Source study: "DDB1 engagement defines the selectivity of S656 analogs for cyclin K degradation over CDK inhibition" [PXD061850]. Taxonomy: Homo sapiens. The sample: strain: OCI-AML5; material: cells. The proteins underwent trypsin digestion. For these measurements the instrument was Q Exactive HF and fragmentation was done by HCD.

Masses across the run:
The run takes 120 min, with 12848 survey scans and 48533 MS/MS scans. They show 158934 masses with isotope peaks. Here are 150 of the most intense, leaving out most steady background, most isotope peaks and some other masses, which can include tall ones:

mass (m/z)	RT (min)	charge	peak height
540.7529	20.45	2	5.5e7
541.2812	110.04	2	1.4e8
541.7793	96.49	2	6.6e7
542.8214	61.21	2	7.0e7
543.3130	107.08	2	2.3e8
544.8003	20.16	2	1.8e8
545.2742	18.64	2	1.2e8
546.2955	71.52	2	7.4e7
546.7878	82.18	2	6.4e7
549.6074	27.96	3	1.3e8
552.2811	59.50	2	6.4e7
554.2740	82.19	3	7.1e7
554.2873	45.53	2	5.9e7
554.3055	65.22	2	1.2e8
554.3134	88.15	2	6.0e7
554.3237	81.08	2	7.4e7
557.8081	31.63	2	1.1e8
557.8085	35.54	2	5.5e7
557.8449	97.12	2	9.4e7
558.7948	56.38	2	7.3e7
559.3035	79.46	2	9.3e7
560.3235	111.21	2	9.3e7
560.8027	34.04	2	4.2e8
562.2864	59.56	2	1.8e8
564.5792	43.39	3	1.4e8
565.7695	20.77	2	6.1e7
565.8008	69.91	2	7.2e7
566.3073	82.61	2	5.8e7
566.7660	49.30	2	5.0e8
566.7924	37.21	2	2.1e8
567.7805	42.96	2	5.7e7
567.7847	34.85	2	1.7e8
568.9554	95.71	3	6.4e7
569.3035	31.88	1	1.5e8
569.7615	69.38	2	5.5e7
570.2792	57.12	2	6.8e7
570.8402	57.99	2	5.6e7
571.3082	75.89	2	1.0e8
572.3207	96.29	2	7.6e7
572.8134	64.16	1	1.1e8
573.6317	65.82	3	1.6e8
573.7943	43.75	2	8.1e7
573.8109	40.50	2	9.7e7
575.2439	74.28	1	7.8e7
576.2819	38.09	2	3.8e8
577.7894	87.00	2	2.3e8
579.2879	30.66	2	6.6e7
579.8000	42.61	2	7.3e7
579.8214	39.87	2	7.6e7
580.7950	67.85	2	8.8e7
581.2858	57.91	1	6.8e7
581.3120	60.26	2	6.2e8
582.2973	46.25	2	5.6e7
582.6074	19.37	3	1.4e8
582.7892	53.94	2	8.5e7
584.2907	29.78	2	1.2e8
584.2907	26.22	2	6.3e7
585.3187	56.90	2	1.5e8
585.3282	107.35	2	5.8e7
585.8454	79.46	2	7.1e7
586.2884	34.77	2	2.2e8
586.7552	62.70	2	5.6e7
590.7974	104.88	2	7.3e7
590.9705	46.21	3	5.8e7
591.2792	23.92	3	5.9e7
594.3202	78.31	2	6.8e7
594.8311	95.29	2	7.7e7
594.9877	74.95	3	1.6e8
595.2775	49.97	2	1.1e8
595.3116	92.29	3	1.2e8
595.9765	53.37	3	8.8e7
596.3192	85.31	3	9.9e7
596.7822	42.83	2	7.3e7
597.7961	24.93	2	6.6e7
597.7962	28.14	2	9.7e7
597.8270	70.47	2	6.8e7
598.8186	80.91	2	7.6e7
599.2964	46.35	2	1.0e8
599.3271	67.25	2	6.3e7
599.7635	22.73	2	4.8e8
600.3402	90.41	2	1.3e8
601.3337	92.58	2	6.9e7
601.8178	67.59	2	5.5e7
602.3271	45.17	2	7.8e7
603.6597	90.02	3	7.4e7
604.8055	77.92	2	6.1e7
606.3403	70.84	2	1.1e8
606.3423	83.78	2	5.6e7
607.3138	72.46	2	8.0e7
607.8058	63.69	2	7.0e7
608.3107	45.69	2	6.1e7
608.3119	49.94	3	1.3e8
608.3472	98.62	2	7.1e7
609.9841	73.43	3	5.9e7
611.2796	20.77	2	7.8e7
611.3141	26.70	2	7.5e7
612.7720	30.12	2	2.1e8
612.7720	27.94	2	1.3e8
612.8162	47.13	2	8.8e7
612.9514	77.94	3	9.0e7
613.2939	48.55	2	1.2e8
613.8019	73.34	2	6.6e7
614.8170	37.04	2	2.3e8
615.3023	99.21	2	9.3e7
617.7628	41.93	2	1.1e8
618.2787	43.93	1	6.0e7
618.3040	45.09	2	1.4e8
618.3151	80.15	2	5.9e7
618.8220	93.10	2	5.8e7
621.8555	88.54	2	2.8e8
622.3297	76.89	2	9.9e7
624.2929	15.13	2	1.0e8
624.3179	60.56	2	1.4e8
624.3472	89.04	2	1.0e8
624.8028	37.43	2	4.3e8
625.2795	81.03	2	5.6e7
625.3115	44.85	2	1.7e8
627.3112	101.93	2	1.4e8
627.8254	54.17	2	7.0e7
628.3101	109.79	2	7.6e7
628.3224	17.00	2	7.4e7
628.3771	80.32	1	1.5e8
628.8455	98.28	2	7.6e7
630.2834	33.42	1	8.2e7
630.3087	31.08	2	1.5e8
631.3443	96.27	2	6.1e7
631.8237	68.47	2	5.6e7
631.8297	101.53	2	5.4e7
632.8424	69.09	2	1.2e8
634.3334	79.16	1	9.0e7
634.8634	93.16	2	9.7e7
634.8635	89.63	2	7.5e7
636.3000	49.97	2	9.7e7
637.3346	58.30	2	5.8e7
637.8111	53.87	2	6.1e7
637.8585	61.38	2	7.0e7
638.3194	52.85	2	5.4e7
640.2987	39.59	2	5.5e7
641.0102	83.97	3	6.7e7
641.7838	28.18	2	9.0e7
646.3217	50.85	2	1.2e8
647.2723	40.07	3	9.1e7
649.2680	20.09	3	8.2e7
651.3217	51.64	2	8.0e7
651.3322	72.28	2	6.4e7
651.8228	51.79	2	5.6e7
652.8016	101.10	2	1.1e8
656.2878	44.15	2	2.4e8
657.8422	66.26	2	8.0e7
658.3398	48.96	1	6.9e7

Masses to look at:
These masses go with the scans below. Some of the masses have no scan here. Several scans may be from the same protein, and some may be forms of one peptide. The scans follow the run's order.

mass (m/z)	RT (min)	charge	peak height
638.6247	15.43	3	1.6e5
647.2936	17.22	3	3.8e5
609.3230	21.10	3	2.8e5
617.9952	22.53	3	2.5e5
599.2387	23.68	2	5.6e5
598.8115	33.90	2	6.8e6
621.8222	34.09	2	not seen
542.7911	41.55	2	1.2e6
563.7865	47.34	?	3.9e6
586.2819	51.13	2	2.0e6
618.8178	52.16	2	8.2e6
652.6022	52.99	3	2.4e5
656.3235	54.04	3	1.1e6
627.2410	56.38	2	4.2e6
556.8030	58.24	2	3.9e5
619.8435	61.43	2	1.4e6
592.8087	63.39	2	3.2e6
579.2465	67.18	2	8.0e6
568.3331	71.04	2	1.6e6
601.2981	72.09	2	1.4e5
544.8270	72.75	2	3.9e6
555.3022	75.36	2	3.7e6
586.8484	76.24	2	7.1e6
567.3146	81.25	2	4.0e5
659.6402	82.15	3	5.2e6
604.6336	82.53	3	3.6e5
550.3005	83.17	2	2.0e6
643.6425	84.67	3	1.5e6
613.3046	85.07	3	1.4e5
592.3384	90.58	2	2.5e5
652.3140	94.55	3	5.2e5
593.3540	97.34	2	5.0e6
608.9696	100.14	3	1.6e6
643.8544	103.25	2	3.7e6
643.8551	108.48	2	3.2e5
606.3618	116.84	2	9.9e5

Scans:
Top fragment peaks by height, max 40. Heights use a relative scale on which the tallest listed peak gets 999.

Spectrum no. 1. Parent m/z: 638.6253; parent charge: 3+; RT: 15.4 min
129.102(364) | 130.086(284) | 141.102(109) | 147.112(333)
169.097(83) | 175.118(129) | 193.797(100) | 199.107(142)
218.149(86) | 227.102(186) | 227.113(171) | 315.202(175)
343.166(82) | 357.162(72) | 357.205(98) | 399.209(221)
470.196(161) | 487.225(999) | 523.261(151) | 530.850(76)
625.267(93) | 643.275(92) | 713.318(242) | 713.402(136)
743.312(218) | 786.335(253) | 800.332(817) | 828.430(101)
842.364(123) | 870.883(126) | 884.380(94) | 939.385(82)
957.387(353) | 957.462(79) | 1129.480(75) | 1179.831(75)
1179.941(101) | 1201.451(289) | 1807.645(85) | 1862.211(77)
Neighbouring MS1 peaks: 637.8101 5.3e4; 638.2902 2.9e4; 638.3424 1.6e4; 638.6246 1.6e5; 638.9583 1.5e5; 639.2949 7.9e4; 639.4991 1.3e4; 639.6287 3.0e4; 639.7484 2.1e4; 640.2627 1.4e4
Candidate peptides: {"SRENPEEDEDQRNPAK": "99%"}
Protein: Sterol O-acyltransferase 1 (SOAT1, P35610)
Annotated peaks: 129.102 y1-H2O | 130.086 y1-NH3 | 141.102 int. PA-CO | 147.112 y1 | 169.097 int. PA | 199.107 int. PE-CO | 218.149 y2 | 227.102 int. PE | 227.113 b2-NH3 | 315.202 y3 | 357.162 b6^2 | 357.205 y6^2 | 399.209 int. QRN | 470.196 b4-NH3 | 487.225 b4 | 713.318 b6 | 713.402 y6 | 743.312 b12^2 | 800.332 b13^2 | 828.430 y7 | 842.364 b7 | 884.380 b15^2 | 939.385 b8-H2O | 957.387 b8 | 1201.451 b10

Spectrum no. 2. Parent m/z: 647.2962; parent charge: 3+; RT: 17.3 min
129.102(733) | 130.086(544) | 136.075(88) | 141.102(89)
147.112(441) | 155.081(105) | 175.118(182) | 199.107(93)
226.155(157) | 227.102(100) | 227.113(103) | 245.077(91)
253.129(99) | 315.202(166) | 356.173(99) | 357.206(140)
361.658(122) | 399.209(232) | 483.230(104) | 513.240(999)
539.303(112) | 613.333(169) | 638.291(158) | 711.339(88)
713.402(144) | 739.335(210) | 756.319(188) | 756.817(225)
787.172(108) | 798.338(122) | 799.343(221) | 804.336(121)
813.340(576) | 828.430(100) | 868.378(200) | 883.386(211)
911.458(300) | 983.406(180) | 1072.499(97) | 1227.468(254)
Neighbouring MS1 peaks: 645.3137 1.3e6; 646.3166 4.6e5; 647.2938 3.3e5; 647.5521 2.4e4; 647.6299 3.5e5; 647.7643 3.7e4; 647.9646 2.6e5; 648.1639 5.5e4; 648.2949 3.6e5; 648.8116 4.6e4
Compared with scan 1, this peptide measures about 26.01 Da heavier. Shared peaks include scan 1's y1, y3, y6, y6^2 and y7. Shifted by that mass: scan 1's b4 to 513.240, b6 to 739.335, b7 to 868.378, b8 to 983.406, b10 to 1227.468.
Candidate peptides: {"(+26.02)-SRENPEEDEDQRNPAK": "85%"}
Protein: Sterol O-acyltransferase 1 (SOAT1, P35610)
Annotated peaks: 129.102 y1-H2O | 130.086 y1-NH3 | 147.112 y1 | 199.107 int. PE-CO | 227.102 int. PE | 245.077 int. ED | 253.129 b2-NH3 | 315.202 y3 | 357.206 y6^2 | 361.658 b6-NH3^2 | 399.209 int. QRN | 513.240 b4 | 711.339 a6 | 713.402 y6 | 739.335 b6 | 756.319 b12^2 | 756.817 b12^2 13C | 804.336 b13-H2O^2 | 813.340 b13^2 | 828.430 y7 | 868.378 b7 | 983.406 b8 | 1072.499 y9 | 1227.468 b10

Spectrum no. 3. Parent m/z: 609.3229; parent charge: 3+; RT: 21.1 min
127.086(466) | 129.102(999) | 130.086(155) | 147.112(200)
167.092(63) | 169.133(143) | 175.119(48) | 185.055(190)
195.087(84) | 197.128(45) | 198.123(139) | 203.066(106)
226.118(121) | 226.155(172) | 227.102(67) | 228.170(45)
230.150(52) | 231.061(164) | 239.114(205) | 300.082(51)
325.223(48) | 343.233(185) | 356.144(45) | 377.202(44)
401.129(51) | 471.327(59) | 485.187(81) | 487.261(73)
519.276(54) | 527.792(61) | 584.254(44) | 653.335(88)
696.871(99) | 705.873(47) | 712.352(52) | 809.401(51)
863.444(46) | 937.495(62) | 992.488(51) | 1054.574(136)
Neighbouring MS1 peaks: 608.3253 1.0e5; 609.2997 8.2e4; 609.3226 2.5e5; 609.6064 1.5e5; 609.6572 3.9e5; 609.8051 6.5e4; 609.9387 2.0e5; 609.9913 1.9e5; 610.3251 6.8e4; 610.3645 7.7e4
Candidate peptides: {"DDSTKPKPEEEVKPVK": "90%"}
Protein: BRO1 domain-containing protein BROX (BROX, Q5VW32)
Annotated peaks: 129.102 y1-H2O | 130.086 y1-NH3 | 147.112 y1 | 203.066 a2 | 228.170 y2-H2O | 231.061 b2 | 300.082 b3-H2O | 325.223 y3-H2O | 343.233 y3 | 356.144 int. PEE | 401.129 b4-H2O | 471.327 y4 | 485.187 int. PEEE | 519.276 y9-NH3^2 | 527.792 y9^2 | 584.254 int. PEEEV | 712.352 int. PEEEVK | 1054.574 y9

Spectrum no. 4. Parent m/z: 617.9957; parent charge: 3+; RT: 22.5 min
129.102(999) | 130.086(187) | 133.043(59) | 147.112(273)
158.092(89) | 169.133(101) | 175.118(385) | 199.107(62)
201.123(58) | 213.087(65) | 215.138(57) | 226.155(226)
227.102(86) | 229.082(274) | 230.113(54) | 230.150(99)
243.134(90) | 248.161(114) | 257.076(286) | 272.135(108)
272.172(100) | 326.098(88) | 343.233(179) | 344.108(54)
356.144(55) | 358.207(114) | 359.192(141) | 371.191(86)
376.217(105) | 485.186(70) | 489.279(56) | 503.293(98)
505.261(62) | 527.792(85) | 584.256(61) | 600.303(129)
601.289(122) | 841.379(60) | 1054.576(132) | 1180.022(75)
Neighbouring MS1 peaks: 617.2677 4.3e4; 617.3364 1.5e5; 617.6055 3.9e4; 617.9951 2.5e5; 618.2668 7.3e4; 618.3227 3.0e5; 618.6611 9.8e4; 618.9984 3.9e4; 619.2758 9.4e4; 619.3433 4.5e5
Candidate peptides: {"(+26.02)-DDSTKPKPEEEVKPVK": "40%"}
Protein: BRO1 domain-containing protein BROX (BROX, Q5VW32), if the peptide is right
Annotated peaks: 129.102 y1-H2O | 130.086 y1-NH3 | 147.112 y1 | 229.082 a2 | 257.076 b2 | 326.098 b3-H2O | 343.233 y3 | 344.108 b3 | 356.144 int. PEE | 485.186 int. PEEE | 527.792 y9^2 | 584.256 int. PEEEV | 1054.576 y9

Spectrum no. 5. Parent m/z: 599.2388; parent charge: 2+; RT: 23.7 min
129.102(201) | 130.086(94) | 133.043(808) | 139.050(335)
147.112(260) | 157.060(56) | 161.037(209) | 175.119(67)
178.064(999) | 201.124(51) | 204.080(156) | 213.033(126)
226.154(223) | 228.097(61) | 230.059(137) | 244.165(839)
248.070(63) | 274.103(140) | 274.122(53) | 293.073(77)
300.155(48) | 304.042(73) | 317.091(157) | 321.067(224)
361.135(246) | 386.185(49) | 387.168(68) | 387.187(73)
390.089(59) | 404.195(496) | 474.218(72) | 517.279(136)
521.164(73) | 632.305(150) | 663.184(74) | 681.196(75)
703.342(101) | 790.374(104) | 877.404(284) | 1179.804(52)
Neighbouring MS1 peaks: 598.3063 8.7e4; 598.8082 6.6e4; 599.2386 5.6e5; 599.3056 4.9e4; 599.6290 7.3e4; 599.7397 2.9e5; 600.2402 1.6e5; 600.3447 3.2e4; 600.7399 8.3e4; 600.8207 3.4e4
Candidate peptides: {"C(+57.02)C(+57.02)SSADIC(+57.02)PK": "99%"}
Protein: DNA primase small subunit (PRIM1, P49642)
Annotated peaks: 129.102 y1-H2O | 130.086 y1-NH3 | 133.043 a1 | 147.112 y1 | 226.154 y2-H2O | 230.059 int. C(+57.02)S-H2O | 244.165 y2 | 248.070 int. C(+57.02)S | 274.103 int. SAD | 274.122 int. IC(+57.02) | 293.073 a2 | 300.155 int. ADI | 321.067 b2 | 361.135 int. SSAD | 386.185 y3-H2O | 387.168 y3-NH3 | 387.187 int. SADI | 390.089 b3-H2O | 404.195 y3 | 517.279 y4 | 632.305 y5 | 663.184 b6-H2O | 681.196 b6 | 703.342 y6 | 790.374 y7 | 877.404 y8

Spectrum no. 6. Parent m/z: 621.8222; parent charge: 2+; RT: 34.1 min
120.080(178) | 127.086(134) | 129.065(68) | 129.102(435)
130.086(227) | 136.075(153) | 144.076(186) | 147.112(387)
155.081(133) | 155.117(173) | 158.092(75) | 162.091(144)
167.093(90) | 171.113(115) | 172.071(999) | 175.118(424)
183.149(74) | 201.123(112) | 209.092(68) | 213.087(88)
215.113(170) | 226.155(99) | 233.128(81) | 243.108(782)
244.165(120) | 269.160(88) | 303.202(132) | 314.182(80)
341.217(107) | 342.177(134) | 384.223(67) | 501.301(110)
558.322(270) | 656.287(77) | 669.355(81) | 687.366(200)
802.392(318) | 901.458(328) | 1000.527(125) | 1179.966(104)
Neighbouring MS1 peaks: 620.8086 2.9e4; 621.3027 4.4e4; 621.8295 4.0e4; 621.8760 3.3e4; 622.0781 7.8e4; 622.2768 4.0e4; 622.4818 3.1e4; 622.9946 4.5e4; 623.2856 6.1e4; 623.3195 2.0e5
Candidate peptides: {"(+57.02)-GGAVVDEGPTGVK": "75%"}
Protein: Monocarboxylate transporter 4 (SLC16A3, O15427), if the peptide is right
Annotated peaks: 127.086 int. GP-CO | 129.065 int. GA | 129.102 y1-H2O | 130.086 y1-NH3 | 144.076 a2 | 147.112 y1 | 155.081 int. GP | 171.113 int. AV | 172.071 b2 | 215.113 a3 | 243.108 b3 | 303.202 y3 | 314.182 a4 | 342.177 b4 | 501.301 y5 | 558.322 y6 | 669.355 y7-H2O | 687.366 y7 | 802.392 y8 | 901.458 y9 | 1000.527 y10

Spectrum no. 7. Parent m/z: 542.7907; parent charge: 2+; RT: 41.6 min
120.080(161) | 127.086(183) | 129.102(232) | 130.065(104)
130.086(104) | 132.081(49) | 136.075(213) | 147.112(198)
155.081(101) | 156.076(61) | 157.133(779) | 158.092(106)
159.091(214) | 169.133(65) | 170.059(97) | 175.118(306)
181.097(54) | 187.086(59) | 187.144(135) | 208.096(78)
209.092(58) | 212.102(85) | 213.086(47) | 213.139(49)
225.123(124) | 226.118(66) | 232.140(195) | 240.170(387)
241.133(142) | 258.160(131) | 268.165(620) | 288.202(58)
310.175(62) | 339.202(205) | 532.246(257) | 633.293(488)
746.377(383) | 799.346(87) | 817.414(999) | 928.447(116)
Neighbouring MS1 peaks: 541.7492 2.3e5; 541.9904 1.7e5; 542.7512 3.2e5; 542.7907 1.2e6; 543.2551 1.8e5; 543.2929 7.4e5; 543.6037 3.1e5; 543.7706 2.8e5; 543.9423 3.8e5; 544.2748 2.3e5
Candidate peptides: {"(+26.02)-LQALTGNEGR": "90%"}
Protein: Anamorsin (CIAPIN1, Q6FI81)
Annotated peaks: 158.092 y1-NH3 | 175.118 y1 | 232.140 y2 | 240.170 a2 | 268.165 b2 | 339.202 b3 | 532.246 y5 | 633.293 y6 | 746.377 y7 | 817.414 y8 | 928.447 y9-NH3

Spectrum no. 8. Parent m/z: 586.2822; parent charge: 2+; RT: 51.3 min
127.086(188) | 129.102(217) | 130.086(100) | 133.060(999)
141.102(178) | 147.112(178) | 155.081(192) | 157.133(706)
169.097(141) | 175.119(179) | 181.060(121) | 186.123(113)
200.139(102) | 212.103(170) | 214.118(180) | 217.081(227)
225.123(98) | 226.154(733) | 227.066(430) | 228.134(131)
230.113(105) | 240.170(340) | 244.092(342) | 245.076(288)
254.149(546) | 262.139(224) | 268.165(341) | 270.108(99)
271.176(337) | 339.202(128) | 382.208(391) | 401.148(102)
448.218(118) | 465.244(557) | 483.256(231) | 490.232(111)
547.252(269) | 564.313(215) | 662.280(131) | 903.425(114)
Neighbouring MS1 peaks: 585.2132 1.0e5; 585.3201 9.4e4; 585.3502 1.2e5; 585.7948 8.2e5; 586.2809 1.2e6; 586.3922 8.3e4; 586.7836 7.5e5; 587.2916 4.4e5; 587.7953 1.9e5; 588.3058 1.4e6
Candidate peptides: {"(+26.02)-NLQTVNVDEN": "40%"}
Protein: Large ribosomal subunit protein eL31 (RPL31, P62899), if the peptide is right
Annotated peaks: 133.060 y1 | 186.123 int. VN-CO | 212.103 int. QT-H2O | 214.118 int. VN | 226.154 a2 | 230.113 int. QT | 244.092 y2-H2O | 245.076 y2-NH3 | 254.149 b2 | 382.208 b3 | 465.244 b4-H2O | 483.256 b4 | 564.313 b5-H2O

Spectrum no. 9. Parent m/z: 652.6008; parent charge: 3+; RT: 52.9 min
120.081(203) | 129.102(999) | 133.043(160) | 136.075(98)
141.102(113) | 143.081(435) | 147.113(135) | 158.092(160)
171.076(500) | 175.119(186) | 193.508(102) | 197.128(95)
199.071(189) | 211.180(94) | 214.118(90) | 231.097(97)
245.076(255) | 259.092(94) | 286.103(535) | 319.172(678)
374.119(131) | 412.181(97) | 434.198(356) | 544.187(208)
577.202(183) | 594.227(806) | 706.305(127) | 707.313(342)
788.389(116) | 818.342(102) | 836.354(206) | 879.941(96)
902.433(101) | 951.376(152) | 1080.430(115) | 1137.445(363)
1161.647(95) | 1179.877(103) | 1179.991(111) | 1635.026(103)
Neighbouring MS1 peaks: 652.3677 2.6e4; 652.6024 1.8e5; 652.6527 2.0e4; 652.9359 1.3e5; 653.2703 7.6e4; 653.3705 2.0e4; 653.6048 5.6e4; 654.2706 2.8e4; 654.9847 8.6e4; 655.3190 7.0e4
Candidate peptides: {"(+26.02)-SGDEEFKGEDELC(+57.02)DSGR": "90%"}
Protein: A-kinase anchor protein 8 (AKAP8, O43823)
Annotated peaks: 120.081 imm(F) | 133.043 imm(C(cam)) | 143.081 a2 | 158.092 y1-NH3 | 171.076 b2 | 175.119 y1 | 231.097 int. EE-CO | 245.076 int. DE | 259.092 int. EE | 286.103 b3 | 319.172 y3 | 374.119 int. DEE | 434.198 y4 | 544.187 b5 | 577.202 y5-NH3 | 594.227 y5 | 707.313 y6 | 818.342 y7-H2O | 836.354 y7 | 951.376 y8 | 1080.430 y9 | 1137.445 y10

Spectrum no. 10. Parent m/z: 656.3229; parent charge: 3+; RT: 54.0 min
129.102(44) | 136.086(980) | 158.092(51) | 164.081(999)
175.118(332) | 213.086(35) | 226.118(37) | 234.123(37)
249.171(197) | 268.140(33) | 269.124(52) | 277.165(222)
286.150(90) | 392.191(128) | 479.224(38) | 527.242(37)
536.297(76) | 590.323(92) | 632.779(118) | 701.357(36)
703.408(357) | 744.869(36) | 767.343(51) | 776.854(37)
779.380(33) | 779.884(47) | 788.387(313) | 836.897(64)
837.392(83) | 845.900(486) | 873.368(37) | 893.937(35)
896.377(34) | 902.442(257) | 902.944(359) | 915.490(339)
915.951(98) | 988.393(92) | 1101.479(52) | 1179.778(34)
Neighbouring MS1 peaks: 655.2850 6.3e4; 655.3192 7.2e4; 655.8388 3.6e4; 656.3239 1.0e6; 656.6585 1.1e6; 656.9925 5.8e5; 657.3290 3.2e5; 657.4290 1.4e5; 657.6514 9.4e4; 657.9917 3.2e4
Candidate peptides: {"(+26.02)-HLDSSSNERPDISSIQR": "85%"}
Protein: Cytosolic purine 5'-nucleotidase (NT5C2, P49902)
Annotated peaks: 136.086 a1 | 158.092 y1-NH3 | 164.081 b1 | 175.118 y1 | 213.086 int. PD | 249.171 a2 | 277.165 b2 | 286.150 y2-NH3 | 392.191 b3 | 479.224 b4 | 536.297 y9^2 | 590.323 y5 | 632.779 b11^2 | 701.357 y12^2 | 703.408 y6 | 744.869 y13^2 | 779.380 y14-H2O^2 | 779.884 y14-H2O^2 13C | 788.387 y14^2 | 836.897 y15-H2O^2 | 837.392 y15-NH3^2 | 845.900 y15^2 | 893.937 y16-NH3^2 | 896.377 b8 | 902.442 y16^2 | 902.944 y16^2 13C | 915.490 y8

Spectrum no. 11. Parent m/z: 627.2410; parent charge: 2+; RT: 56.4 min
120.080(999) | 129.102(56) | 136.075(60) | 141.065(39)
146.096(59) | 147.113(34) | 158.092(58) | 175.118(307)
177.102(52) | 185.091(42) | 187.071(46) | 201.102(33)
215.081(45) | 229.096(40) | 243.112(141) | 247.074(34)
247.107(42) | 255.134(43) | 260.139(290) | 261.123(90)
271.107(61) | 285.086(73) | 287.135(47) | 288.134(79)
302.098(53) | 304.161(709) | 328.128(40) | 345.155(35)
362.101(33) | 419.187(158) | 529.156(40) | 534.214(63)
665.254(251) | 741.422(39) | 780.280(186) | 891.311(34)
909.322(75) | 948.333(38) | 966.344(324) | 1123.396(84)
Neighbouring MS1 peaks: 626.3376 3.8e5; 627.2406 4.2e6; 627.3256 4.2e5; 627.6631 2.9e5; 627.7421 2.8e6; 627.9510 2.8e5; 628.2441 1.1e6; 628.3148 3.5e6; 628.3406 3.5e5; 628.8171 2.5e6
Candidate peptides: {"(+26.02)-NFGEDMDDER": "80%"}
Protein: Polyadenylate-binding protein 1 (PABPC1, P11940) (or a close relative), if the peptide is right
Annotated peaks: 120.080 imm(F) | 141.065 b1 | 158.092 y1-NH3 | 175.118 y1 | 187.071 int. GE | 247.074 int. DM | 260.139 a2 | 271.107 b2-NH3 | 287.135 y2-NH3 | 288.134 b2 | 302.098 int. GED | 304.161 y2 | 328.128 b3-NH3 | 345.155 b3 | 362.101 int. DMD | 419.187 y3 | 534.214 y4 | 665.254 y5 | 780.280 y6 | 891.311 y7-H2O | 909.322 y7 | 948.333 y8-H2O | 966.344 y8

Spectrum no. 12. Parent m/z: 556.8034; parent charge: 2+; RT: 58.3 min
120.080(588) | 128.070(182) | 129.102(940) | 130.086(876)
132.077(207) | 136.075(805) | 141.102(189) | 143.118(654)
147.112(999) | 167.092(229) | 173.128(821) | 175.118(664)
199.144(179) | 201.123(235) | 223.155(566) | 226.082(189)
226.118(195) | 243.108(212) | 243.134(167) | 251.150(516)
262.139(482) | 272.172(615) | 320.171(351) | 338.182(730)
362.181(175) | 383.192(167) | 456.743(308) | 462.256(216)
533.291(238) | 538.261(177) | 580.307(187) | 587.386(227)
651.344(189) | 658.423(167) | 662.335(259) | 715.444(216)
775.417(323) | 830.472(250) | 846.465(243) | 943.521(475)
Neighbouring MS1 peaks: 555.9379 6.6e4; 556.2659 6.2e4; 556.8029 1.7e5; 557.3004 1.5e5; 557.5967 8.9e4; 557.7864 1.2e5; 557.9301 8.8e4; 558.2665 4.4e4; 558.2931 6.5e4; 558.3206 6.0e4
Candidate peptides: {"SLHLEASLDK": "99%"}
Protein: Beta-arrestin-2 (ARRB2, P32121)
Annotated peaks: 129.102 y1-H2O | 130.086 y1-NH3 | 147.112 y1 | 173.128 a2 | 201.123 b2 | 223.155 int. LH-CO | 243.134 int. LE | 251.150 int. LH | 262.139 y2 | 320.171 b3-H2O | 338.182 b3 | 456.743 y8^2 | 462.256 y4 | 533.291 y5 | 580.307 b5 | 651.344 b6 | 662.335 y6 | 775.417 y7

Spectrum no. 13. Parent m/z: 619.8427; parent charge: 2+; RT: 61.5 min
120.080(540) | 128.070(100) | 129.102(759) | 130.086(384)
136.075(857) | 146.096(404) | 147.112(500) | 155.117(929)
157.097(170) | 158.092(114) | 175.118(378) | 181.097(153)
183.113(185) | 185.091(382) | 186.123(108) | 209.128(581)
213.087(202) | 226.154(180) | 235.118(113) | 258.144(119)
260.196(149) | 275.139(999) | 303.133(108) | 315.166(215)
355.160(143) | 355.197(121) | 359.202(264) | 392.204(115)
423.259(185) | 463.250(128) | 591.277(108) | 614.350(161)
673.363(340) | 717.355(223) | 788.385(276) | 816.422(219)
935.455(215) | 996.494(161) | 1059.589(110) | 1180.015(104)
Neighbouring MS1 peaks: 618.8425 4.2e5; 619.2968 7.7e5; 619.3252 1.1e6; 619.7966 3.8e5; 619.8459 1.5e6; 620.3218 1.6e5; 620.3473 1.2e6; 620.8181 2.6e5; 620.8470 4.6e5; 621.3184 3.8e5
Candidate peptides: {"(+26.02)-AKEFTNVYIK": "85%"}
Protein: Polyadenylate-binding protein 1 (PABPC1, P11940) (or a close relative)
Annotated peaks: 120.080 imm(F) | 129.102 y1-H2O | 130.086 y1-NH3 | 136.075 imm(Y) | 147.112 y1 | 209.128 b2-NH3 | 226.154 b2 | 260.196 y2 | 315.166 int. TNV | 355.197 b3 | 423.259 y3 | 717.355 b6 | 816.422 b7 | 996.494 y8-NH3

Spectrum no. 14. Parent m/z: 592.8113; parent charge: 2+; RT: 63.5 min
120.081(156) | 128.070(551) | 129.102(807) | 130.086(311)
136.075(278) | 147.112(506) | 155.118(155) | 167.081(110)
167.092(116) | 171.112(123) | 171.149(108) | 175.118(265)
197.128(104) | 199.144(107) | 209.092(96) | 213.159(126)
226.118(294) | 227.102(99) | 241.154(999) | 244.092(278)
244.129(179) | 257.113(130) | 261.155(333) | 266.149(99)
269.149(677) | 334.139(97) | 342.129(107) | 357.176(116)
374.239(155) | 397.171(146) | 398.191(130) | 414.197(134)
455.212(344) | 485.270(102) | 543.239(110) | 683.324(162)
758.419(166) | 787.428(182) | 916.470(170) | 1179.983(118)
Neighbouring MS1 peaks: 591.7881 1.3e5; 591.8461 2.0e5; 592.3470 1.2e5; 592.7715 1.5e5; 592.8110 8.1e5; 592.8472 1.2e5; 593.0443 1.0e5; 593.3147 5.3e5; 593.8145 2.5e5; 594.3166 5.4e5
Candidate peptides: {"(+26.02)-IEEGLDQINK": "90%"}
Protein: Synaptosomal-associated protein 23 (SNAP23, O00161)
Annotated peaks: 129.102 y1-H2O | 130.086 y1-NH3 | 147.112 y1 | 171.112 int. GL | 241.154 a2 | 244.092 int. DQ | 244.129 y2-NH3 | 261.155 y2 | 269.149 b2 | 357.176 int. LDQ | 374.239 y3 | 398.191 b3 | 414.197 int. GLDQ | 455.212 b4 | 485.270 y4-NH3 | 683.324 b6 | 787.428 y7 | 916.470 y8

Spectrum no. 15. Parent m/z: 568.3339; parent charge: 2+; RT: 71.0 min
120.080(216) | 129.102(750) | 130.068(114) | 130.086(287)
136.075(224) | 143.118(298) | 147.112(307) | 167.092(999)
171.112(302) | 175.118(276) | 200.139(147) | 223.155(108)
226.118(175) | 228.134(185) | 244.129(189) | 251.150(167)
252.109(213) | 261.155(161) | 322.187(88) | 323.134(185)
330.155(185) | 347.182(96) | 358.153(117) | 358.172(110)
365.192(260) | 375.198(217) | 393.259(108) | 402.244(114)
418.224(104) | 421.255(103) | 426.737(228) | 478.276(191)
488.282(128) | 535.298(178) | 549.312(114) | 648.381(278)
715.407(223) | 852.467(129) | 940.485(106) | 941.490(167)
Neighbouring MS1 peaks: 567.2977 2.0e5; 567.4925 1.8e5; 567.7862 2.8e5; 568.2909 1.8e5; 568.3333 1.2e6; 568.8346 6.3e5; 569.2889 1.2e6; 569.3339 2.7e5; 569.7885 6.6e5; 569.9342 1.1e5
Candidate peptides: {"VALHNLINNK": "99%"}
Protein: 26S proteasome non-ATPase regulatory subunit 7 (PSMD7, P51665)
Annotated peaks: 129.102 y1-H2O | 130.086 y1-NH3 | 143.118 a2 | 147.112 y1 | 171.112 b2 | 244.129 y2-NH3 | 261.155 y2 | 322.187 int. ALH | 358.172 y3-NH3 | 365.192 int. LHN | 375.198 y3 | 393.259 a4 | 418.224 y7-NH3^2 | 421.255 b4 | 426.737 y7^2 | 478.276 int. LHNL | 488.282 y4 | 535.298 b5 | 648.381 b6 | 715.407 y6 | 852.467 y7

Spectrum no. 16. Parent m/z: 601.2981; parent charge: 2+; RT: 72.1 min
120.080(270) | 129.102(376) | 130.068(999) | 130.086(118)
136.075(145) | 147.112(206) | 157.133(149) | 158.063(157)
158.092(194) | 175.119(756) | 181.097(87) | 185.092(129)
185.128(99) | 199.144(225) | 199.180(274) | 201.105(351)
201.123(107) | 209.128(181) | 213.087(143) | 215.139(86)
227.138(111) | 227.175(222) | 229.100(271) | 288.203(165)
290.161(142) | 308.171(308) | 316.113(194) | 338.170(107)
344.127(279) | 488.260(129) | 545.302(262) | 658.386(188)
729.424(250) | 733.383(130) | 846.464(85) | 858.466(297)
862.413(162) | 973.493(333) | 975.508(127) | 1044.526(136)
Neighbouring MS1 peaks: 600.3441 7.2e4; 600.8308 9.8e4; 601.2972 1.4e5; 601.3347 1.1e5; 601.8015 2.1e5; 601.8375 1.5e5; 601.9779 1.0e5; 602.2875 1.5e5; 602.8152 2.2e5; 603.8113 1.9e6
Candidate peptides: {"(+26.02)-MADEAILQER": "90%"}
Protein: Nuclear receptor coactivator 5 (NCOA5, Q9HCD5)
Annotated peaks: 130.068 a1 | 157.133 int. AI-CO | 158.063 b1 | 158.092 y1-NH3 | 175.119 y1 | 185.128 int. AI | 199.180 int. IL-CO | 201.105 a2 | 227.175 int. IL | 229.100 b2 | 316.113 int. ADE | 344.127 b3 | 545.302 y4 | 658.386 y5 | 729.424 y6 | 858.466 y7 | 973.493 y8 | 1044.526 y9

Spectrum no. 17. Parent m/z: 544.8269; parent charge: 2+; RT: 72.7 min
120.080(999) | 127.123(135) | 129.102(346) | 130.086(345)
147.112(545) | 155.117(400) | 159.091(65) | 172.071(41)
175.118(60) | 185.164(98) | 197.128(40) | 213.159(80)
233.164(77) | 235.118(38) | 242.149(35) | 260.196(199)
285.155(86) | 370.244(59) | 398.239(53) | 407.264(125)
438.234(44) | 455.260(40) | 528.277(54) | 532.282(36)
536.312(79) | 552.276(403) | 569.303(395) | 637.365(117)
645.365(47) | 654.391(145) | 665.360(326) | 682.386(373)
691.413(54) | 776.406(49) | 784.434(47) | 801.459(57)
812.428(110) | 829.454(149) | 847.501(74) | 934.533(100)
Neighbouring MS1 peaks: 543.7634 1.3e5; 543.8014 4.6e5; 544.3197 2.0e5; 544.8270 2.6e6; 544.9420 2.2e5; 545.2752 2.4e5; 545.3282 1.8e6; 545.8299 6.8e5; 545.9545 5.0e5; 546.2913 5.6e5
Candidate peptides: {"(+26.02)-KSGVGNIFIK": "90%"}
Protein: Polyadenylate-binding protein 1 (PABPC1, P11940) (or a close relative)
Annotated peaks: 120.080 imm(F) | 127.123 a1 | 129.102 y1-H2O | 130.086 y1-NH3 | 147.112 y1 | 155.117 b1 | 172.071 int. GN | 242.149 b2 | 260.196 y2 | 285.155 b6^2 | 370.244 a4 | 398.239 b4 | 407.264 y3 | 438.234 b5-NH3 | 455.260 b5 | 536.312 parent-NH3^2 | 552.276 b6-NH3 | 569.303 b6 | 654.391 a7 | 665.360 b7-NH3 | 682.386 b7 | 691.413 y6 | 801.459 a8 | 812.428 b8-NH3 | 829.454 b8 | 847.501 y8 | 934.533 y9

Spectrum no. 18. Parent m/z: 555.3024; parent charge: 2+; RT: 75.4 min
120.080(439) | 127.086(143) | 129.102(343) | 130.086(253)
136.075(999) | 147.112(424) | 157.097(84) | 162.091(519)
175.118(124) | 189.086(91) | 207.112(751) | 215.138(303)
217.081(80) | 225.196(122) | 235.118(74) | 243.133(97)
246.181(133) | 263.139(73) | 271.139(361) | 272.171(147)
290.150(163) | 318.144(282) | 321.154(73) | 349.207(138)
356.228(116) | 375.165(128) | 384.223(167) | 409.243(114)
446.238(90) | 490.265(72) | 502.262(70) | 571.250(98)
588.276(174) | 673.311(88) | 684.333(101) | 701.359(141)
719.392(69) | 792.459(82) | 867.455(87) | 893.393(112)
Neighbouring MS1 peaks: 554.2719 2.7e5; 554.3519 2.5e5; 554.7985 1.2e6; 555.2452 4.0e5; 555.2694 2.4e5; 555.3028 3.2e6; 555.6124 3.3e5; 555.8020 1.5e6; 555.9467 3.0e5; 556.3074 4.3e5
Candidate peptides: {"(+26.02)-YQGVNLYVK": "90%"}
Protein: Polyadenylate-binding protein 1 (PABPC1, P11940) (or a close relative)
Annotated peaks: 129.102 y1-H2O | 130.086 y1-NH3 | 136.075 imm(Y) | 147.112 y1 | 157.097 int. GV | 162.091 a1 | 246.181 y2 | 263.139 int. YV | 271.139 int. GVN | 290.150 a2 | 318.144 b2 | 375.165 b3 | 384.223 int. GVNL | 409.243 y3 | 490.265 int. VNLY | 571.250 b5-NH3 | 588.276 b5 | 684.333 b6-NH3 | 701.359 b6 | 792.459 y7

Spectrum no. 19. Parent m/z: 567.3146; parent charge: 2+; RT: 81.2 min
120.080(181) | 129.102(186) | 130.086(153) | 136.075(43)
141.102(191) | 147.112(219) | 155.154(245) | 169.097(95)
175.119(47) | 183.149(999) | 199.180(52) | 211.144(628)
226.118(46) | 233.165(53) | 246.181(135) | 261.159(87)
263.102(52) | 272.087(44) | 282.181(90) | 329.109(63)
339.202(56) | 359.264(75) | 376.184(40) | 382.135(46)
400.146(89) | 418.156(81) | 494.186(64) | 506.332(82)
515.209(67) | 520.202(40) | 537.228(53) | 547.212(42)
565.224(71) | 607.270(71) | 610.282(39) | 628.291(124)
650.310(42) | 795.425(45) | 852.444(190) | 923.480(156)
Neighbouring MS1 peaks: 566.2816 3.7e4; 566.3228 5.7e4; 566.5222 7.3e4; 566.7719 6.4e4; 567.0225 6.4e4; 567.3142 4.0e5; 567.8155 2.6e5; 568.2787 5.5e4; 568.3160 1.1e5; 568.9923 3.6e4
Candidate peptides: {"(+26.02)-IAAGSSDFLVK": "85%"}
Protein: WD repeat and HMG-box DNA-binding protein 1 (WDHD1, O75717)
Annotated peaks: 120.080 imm(F) | 129.102 y1-H2O | 130.086 y1-NH3 | 147.112 y1 | 183.149 a2 | 211.144 b2 | 233.165 int. FL-CO | 246.181 y2 | 261.159 int. FL | 263.102 int. DF | 282.181 b3 | 339.202 b4 | 359.264 y3 | 376.184 int. DFL | 506.332 y4 | 610.282 b7-H2O | 628.291 b7 | 795.425 y7 | 852.444 y8 | 923.480 y9

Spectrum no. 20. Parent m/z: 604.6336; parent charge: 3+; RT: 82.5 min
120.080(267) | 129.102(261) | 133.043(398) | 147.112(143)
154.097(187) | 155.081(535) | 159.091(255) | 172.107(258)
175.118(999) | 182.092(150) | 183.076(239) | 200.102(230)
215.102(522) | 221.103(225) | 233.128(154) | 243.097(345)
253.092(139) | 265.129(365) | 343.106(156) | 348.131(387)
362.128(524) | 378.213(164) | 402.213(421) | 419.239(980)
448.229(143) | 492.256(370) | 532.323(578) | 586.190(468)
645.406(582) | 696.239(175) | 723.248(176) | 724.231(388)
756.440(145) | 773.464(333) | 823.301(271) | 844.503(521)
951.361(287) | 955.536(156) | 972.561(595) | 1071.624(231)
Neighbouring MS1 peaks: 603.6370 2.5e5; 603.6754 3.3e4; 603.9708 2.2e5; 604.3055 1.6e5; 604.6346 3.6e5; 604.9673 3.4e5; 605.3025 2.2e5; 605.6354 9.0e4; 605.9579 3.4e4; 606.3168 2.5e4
Candidate peptides: {"QAC(+57.02)EDHVQAQILPFR": "99%"}
Protein: Cullin-4A (CUL4A, Q13619)
Annotated peaks: 120.080 imm(F) | 133.043 imm(C(cam)) | 172.107 a2 | 175.118 y1 | 182.092 b2-H2O | 183.076 b2-NH3 | 200.102 b2 | 253.092 int. DH | 343.106 b3-NH3 | 362.128 b6-H2O^2 | 402.213 y3-NH3 | 419.239 y3 | 532.323 y4 | 586.190 b5-H2O | 645.406 y5 | 723.248 b6-H2O | 724.231 b6-NH3 | 756.440 y6-NH3 | 773.464 y6 | 823.301 b7-NH3 | 844.503 y7 | 951.361 b8-NH3 | 955.536 y8-NH3 | 972.561 y8 | 1071.624 y9

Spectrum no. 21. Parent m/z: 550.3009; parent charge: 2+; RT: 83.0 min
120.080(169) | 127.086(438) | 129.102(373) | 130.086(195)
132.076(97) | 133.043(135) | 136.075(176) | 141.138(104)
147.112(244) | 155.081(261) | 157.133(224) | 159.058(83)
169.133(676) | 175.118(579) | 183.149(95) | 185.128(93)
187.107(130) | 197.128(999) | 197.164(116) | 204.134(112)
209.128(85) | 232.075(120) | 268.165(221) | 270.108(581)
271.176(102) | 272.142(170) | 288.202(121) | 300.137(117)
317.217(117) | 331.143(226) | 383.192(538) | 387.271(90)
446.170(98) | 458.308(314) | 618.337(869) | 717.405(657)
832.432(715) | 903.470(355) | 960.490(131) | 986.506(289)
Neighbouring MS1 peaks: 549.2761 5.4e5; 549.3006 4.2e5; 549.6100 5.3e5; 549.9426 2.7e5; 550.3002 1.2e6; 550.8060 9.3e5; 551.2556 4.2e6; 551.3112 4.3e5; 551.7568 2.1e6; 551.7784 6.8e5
Candidate peptides: {"(+26.02)-LGADVC(+57.02)AVLR": "85%"}
Protein: Phosphomevalonate kinase (PMVK, Q15126)
Annotated peaks: 133.043 imm(C(cam)) | 169.133 a2 | 175.118 y1 | 197.128 b2 | 232.075 int. C(+57.02)A | 268.165 b3 | 271.176 y2-NH3 | 288.202 y2 | 331.143 int. VC(+57.02)A | 383.192 b4 | 387.271 y3 | 446.170 int. ADVC(+57.02) | 458.308 y4 | 618.337 y5 | 717.405 y6 | 832.432 y7 | 903.470 y8 | 960.490 y9

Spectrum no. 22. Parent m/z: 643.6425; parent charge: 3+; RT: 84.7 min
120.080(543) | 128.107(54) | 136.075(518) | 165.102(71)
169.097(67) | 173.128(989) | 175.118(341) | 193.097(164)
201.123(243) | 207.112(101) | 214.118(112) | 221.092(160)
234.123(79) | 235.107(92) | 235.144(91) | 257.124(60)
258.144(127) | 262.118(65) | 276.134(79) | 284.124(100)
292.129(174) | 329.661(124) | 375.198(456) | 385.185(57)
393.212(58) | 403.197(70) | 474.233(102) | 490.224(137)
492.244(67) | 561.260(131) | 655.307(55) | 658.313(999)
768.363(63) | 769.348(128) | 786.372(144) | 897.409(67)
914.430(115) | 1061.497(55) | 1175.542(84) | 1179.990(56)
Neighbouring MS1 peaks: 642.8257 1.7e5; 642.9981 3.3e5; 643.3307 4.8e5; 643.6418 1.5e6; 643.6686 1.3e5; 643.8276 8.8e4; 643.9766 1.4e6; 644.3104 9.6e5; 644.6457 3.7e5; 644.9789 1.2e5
Candidate peptides: {"SLGYAYVNFQQPADAER": "99%"}
Protein: Polyadenylate-binding protein 1 (PABPC1, P11940) (or a close relative)
Annotated peaks: 120.080 imm(F) | 136.075 imm(Y) | 169.097 int. PA | 173.128 a2 | 175.118 y1 | 193.097 int. GY-CO | 201.123 b2 | 207.112 int. YA-CO | 214.118 int. VN | 221.092 int. GY | 234.123 int. NF-CO | 235.107 int. YA | 257.124 int. QQ | 258.144 b3 | 262.118 int. NF | 276.134 int. FQ | 284.124 int. PAD | 292.129 int. GYA | 329.661 y6^2 | 375.198 y3 | 403.197 b4-H2O | 474.233 b5-H2O | 490.224 y4 | 492.244 b5 | 561.260 y5 | 655.307 b6 | 658.313 y6 | 768.363 y7-H2O | 769.348 y7-NH3 | 786.372 y7 | 897.409 y8-NH3 | 914.430 y8 | 1061.497 y9 | 1175.542 y10

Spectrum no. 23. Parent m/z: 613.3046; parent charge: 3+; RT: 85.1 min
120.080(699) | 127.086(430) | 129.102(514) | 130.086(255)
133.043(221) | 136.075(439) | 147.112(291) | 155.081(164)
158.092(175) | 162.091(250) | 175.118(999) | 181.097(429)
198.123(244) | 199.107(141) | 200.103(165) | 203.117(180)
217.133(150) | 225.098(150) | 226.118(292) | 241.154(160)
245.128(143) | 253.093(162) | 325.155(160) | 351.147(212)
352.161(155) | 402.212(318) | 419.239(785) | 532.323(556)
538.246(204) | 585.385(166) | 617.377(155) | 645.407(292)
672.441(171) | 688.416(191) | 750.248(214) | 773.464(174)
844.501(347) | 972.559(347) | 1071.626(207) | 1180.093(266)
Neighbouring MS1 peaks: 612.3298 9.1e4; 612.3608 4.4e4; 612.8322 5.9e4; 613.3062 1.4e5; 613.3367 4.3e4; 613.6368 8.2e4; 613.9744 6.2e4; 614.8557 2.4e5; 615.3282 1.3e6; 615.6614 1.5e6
Relative to scan 20, this peptide measures about 26.01 Da heavier. Recurring here: scan 20's y1, y3, y4, y5, y6, y7, y8 and y9. Shifted by that mass: that scan's b2 to 226.118.
Candidate peptides: {"(+26.02)-QAC(+57.02)EDHVQAQILPFR": "85%"}
Protein: Cullin-4A (CUL4A, Q13619)
Annotated peaks: 120.080 imm(F) | 127.086 a1 | 133.043 imm(C(cam)) | 155.081 b1 | 158.092 y1-NH3 | 175.118 y1 | 198.123 a2 | 200.103 int. QA | 217.133 int. PF-CO | 225.098 int. DH-CO | 226.118 b2 | 245.128 int. PF | 253.093 int. DH | 352.161 int. DHV | 402.212 y3-NH3 | 419.239 y3 | 532.323 y4 | 645.407 y5 | 750.248 b6-NH3 | 773.464 y6 | 844.501 y7 | 972.559 y8 | 1071.626 y9

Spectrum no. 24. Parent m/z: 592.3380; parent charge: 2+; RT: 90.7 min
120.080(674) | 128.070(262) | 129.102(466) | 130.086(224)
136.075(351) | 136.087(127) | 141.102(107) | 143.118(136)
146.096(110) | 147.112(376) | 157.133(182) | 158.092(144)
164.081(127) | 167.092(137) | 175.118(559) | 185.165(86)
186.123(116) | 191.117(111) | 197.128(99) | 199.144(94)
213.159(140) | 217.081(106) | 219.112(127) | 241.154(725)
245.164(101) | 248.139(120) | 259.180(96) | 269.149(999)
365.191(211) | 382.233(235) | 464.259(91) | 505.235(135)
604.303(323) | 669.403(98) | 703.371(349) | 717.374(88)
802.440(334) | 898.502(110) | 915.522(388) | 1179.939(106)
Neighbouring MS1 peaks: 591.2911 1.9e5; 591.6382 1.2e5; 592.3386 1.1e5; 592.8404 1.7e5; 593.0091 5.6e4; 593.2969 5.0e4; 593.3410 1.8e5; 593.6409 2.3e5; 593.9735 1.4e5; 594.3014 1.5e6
Candidate peptides: {"(+26.02)-IEIVVVGTGDR": "80%"}
Protein: NADH dehydrogenase [ubiquinone] 1 alpha subcomplex assembly factor 3 (NDUFAF3, Q9BU61), if the peptide is right
Annotated peaks: 158.092 y1-NH3 | 175.118 y1 | 185.165 int. IV-CO | 199.144 int. VV | 213.159 int. IV | 241.154 a2 | 269.149 b2 | 382.233 b3 | 505.235 y5 | 604.303 y6 | 703.371 y7 | 802.440 y8 | 898.502 y9-NH3 | 915.522 y9

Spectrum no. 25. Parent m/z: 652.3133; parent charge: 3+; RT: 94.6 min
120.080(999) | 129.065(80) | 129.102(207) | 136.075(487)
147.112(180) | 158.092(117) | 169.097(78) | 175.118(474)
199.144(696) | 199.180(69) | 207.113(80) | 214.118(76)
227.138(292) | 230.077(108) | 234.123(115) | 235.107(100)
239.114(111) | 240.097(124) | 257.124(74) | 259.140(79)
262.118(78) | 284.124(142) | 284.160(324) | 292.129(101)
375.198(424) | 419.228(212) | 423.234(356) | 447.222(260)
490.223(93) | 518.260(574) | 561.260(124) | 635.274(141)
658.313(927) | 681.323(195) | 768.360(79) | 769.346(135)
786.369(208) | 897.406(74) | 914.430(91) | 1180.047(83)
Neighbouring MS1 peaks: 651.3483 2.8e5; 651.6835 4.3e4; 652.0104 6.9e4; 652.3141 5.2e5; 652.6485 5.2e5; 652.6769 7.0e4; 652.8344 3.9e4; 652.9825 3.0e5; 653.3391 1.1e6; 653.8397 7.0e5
Relative to scan 22, this peptide measures about 26.01 Da heavier. Recurring here: scan 22's y1, y3, y4, y5, y6, y7 and y8. Shifted by that mass: scan 22's b2 to 227.138, b3 to 284.160, b5 to 518.260, b6 to 681.323.
Candidate peptides: {"(+26.02)-SLGYAYVNFQQPADAER": "90%"}
Protein: Polyadenylate-binding protein 1 (PABPC1, P11940) (or a close relative)
Annotated peaks: 120.080 imm(F) | 136.075 imm(Y) | 158.092 y1-NH3 | 169.097 int. PA | 175.118 y1 | 199.144 a2 | 207.113 int. YA-CO | 214.118 int. VN | 227.138 b2 | 234.123 int. NF-CO | 235.107 int. YA | 257.124 int. QQ | 262.118 int. NF | 284.124 int. PAD | 284.160 b3 | 292.129 int. GYA | 375.198 y3 | 419.228 a4 | 447.222 b4 | 490.223 y4 | 518.260 b5 | 561.260 y5 | 658.313 y6 | 681.323 b6 | 768.360 y7-H2O | 769.346 y7-NH3 | 786.369 y7 | 897.406 y8-NH3 | 914.430 y8

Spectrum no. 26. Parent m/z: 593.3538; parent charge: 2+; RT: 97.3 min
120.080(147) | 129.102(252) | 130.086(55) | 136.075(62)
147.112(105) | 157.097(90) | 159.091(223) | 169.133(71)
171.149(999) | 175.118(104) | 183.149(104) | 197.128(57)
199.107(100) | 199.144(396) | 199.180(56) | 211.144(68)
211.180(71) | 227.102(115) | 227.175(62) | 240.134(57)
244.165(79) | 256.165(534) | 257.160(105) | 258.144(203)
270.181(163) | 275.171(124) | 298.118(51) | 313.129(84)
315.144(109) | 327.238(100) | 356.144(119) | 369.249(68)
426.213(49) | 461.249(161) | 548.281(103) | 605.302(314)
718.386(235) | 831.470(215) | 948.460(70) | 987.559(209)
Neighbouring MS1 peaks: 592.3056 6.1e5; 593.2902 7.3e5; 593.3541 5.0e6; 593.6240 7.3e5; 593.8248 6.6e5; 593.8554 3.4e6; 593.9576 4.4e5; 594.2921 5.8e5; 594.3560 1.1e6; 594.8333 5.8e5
Candidate peptides: {"VVGVLLGSWQK": "99%"}
Protein: 26S proteasome non-ATPase regulatory subunit 7 (PSMD7, P51665)
Annotated peaks: 129.102 y1-H2O | 130.086 y1-NH3 | 147.112 y1 | 157.097 int. VG | 159.091 imm(W) | 171.149 a2 | 199.144 b2 | 199.180 int. LL-CO | 227.175 int. LL | 256.165 b3 | 257.160 y2-H2O | 258.144 y2-NH3 | 270.181 int. GVL | 275.171 y2 | 315.144 int. WQ | 369.249 int. VGVL | 461.249 y3 | 548.281 y4 | 605.302 y5 | 718.386 y6 | 831.470 y7 | 987.559 y9

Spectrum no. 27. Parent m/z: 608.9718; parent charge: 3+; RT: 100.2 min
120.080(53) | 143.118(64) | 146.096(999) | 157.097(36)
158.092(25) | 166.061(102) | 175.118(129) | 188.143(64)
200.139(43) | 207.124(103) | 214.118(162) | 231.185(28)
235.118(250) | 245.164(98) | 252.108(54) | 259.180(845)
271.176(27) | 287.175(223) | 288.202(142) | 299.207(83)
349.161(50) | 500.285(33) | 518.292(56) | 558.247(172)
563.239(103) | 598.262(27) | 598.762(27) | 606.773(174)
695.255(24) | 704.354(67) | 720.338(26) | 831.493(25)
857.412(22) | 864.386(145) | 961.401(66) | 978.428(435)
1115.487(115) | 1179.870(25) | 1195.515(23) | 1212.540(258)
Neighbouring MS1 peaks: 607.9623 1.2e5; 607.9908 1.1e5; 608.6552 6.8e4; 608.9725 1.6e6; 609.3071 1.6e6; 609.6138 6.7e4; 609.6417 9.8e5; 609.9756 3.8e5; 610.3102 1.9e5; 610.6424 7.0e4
Candidate peptides: {"(+26.02)-IFVGGIPHNC(+57.02)GETELR": "85%"}
Protein: DAZ-associated protein 1 (DAZAP1, Q96EP5)
Annotated peaks: 120.080 imm(F) | 157.097 int. VG | 158.092 y1-NH3 | 175.118 y1 | 207.124 int. PH-CO | 214.118 int. VGG | 235.118 int. PH | 252.108 int. HN | 259.180 a2 | 271.176 y2-NH3 | 287.175 b2 | 288.202 y2 | 349.161 int. PHN | 500.285 b5 | 518.292 y4 | 558.247 y9^2 | 598.262 y10-NH3^2 | 598.762 y10-NH3^2 13C | 606.773 y10^2 | 695.255 int. PHNC(+57.02)GE | 704.354 y6 | 720.338 y13^2 | 864.386 y7 | 961.401 y8-NH3 | 978.428 y8 | 1115.487 y9 | 1195.515 y10-NH3 | 1212.540 y10

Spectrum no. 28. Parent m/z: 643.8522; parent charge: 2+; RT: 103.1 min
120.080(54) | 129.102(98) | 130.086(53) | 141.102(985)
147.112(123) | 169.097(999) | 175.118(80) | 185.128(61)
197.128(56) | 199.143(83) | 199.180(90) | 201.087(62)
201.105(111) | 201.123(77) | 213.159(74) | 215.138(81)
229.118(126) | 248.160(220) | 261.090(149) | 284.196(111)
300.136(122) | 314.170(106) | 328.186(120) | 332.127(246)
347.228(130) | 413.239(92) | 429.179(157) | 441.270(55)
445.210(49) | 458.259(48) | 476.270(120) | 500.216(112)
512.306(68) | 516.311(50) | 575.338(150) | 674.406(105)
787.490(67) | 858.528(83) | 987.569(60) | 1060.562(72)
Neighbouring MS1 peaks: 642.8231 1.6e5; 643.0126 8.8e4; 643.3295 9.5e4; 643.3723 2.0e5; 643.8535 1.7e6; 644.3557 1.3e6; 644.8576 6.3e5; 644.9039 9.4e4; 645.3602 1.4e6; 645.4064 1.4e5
Candidate peptides: {"(+26.02)-AAMEALVVEVTK": "90%"}
Protein: ATP-dependent RNA helicase A (DHX9, Q08211)
Annotated peaks: 129.102 y1-H2O | 130.086 y1-NH3 | 141.102 a2 | 147.112 y1 | 169.097 b2 | 185.128 int. AL | 199.143 int. VV | 201.087 int. EA | 201.123 int. VT | 213.159 int. LV | 229.118 int. VE | 248.160 y2 | 261.090 int. ME | 284.196 int. ALV | 300.136 b3 | 314.170 int. EAL | 328.186 int. VVE | 332.127 int. AME | 347.228 y3 | 413.239 int. EALV | 429.179 b4 | 441.270 int. LVVE | 445.210 int. MEAL | 458.259 y4-H2O | 476.270 y4 | 500.216 b5 | 575.338 y5 | 674.406 y6 | 787.490 y7 | 858.528 y8 | 987.569 y9

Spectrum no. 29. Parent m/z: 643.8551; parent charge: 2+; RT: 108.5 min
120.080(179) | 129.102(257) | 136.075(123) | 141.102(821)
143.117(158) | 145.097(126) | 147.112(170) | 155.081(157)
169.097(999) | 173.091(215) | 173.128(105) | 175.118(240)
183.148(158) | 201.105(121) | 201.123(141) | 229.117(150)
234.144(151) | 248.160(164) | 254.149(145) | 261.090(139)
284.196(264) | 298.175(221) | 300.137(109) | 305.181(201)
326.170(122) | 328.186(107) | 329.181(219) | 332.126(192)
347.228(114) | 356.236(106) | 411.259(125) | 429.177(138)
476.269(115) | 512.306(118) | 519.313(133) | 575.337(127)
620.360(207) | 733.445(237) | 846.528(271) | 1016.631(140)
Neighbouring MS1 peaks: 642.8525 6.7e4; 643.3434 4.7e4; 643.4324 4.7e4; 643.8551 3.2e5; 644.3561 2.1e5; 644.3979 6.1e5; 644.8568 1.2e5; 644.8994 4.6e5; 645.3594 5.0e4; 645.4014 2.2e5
The same precursor as scan 28, but 5 min later. Recurring here: that scan's b2, b3, b4, y1, y2, y3, y4 and y5.
Candidate peptides: {"(+26.02)-AAMEALVVEVTK": "85%"}
Protein: ATP-dependent RNA helicase A (DHX9, Q08211)
Annotated peaks: 129.102 y1-H2O | 141.102 a2 | 147.112 y1 | 169.097 b2 | 248.160 y2 | 284.196 int. ALV | 300.137 b3 | 328.186 int. VVE | 332.126 int. AME | 347.228 y3 | 429.177 b4 | 476.269 y4 | 575.337 y5

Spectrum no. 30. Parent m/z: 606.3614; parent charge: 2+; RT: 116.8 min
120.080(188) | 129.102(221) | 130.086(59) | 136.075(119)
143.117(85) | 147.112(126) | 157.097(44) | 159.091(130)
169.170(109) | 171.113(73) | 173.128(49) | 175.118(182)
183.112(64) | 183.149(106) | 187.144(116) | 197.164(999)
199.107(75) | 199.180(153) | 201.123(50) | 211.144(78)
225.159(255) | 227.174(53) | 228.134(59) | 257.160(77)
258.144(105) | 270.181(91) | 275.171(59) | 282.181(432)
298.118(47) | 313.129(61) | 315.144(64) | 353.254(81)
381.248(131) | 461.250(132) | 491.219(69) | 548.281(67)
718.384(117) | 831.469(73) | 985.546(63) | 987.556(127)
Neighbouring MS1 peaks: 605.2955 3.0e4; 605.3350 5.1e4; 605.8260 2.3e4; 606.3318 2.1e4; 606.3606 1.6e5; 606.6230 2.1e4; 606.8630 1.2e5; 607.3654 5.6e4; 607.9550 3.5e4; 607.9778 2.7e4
Compared with scan 26, this peptide measures about 26.02 Da heavier. Recurring here: that scan's y1, y2, y3, y4, y6, y7 and y9. Shifted by that mass: scan 26's b2 to 225.159, b3 to 282.181.
Candidate peptides: {"(+26.02)-VVGVLLGSWQK": "85%"}
Protein: 26S proteasome non-ATPase regulatory subunit 7 (PSMD7, P51665)
Annotated peaks: 129.102 y1-H2O | 130.086 y1-NH3 | 143.117 int. LG-CO | 147.112 y1 | 157.097 int. VG | 159.091 imm(W) | 171.113 int. LG | 197.164 a2 | 199.180 int. LL-CO | 225.159 b2 | 227.174 int. LL | 257.160 y2-H2O | 258.144 y2-NH3 | 270.181 int. GVL | 275.171 y2 | 282.181 b3 | 315.144 int. WQ | 353.254 a4 | 381.248 b4 | 461.250 y3 | 548.281 y4 | 718.384 y6 | 831.469 y7 | 987.556 y9

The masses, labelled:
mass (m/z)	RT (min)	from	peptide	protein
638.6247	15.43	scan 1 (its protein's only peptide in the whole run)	SRENPEEDEDQRNPAK	SOAT1 (rests on one peptide)
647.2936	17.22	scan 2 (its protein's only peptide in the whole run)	(+26.02)-SRENPEEDEDQRNPAK	SOAT1 (rests on one peptide)
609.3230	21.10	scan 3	DDSTKPKPEEEVKPVK	BROX
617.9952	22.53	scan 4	(+26.02)-DDSTKPKPEEEVKPVK (only a guess)	BROX, if the peptide is right
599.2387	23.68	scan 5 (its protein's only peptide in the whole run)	C(+57.02)C(+57.02)SSADIC(+57.02)PK	PRIM1 (rests on one peptide)
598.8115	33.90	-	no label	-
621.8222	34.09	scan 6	(+57.02)-GGAVVDEGPTGVK (uncertain)	SLC16A3, if the peptide is right
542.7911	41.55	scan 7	(+26.02)-LQALTGNEGR	CIAPIN1
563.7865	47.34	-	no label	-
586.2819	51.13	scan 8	(+26.02)-NLQTVNVDEN (only a guess)	RPL31, if the peptide is right
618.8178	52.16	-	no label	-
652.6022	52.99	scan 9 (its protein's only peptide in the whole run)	(+26.02)-SGDEEFKGEDELC(+57.02)DSGR	AKAP8 (rests on one peptide)
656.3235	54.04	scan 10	(+26.02)-HLDSSSNERPDISSIQR	NT5C2
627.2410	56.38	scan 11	(+26.02)-NFGEDMDDER (uncertain)	PABPC1 (or a close relative), if the peptide is right
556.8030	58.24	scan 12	SLHLEASLDK	ARRB2
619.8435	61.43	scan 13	(+26.02)-AKEFTNVYIK	PABPC1 (or a close relative)
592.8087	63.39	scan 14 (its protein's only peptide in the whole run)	(+26.02)-IEEGLDQINK	SNAP23 (rests on one peptide)
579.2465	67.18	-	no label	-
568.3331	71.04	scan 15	VALHNLINNK	PSMD7
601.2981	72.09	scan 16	(+26.02)-MADEAILQER	NCOA5
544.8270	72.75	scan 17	(+26.02)-KSGVGNIFIK	PABPC1 (or a close relative)
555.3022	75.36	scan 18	(+26.02)-YQGVNLYVK	PABPC1 (or a close relative)
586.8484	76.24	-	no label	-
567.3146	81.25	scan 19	(+26.02)-IAAGSSDFLVK	WDHD1
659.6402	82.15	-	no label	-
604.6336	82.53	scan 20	QAC(+57.02)EDHVQAQILPFR	CUL4A
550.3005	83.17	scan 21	(+26.02)-LGADVC(+57.02)AVLR	PMVK
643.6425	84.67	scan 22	SLGYAYVNFQQPADAER	PABPC1 (or a close relative)
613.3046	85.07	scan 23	(+26.02)-QAC(+57.02)EDHVQAQILPFR	CUL4A
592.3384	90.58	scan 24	(+26.02)-IEIVVVGTGDR (uncertain)	NDUFAF3, if the peptide is right
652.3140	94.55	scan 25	(+26.02)-SLGYAYVNFQQPADAER	PABPC1 (or a close relative)
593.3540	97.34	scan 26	VVGVLLGSWQK	PSMD7
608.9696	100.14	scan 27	(+26.02)-IFVGGIPHNC(+57.02)GETELR	DAZAP1
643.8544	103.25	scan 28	(+26.02)-AAMEALVVEVTK	DHX9
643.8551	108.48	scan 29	(+26.02)-AAMEALVVEVTK	DHX9
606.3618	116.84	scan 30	(+26.02)-VVGVLLGSWQK	PSMD7

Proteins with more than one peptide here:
- Scans 13, 17, 18, 22 and 25: 4 peptides of Polyadenylate-binding protein 1 (PABPC1, P11940). These scans cover residues 51-67, 95-104, 187-196 and 291-299 of its 636 residues. Each could also come from a close relative. Scan 11 may belong here too.
- Scans 15, 26 and 30: 2 peptides of 26S proteasome non-ATPase regulatory subunit 7 (PSMD7, P51665). These scans cover residues 35-45 and 270-279 of its 324 residues.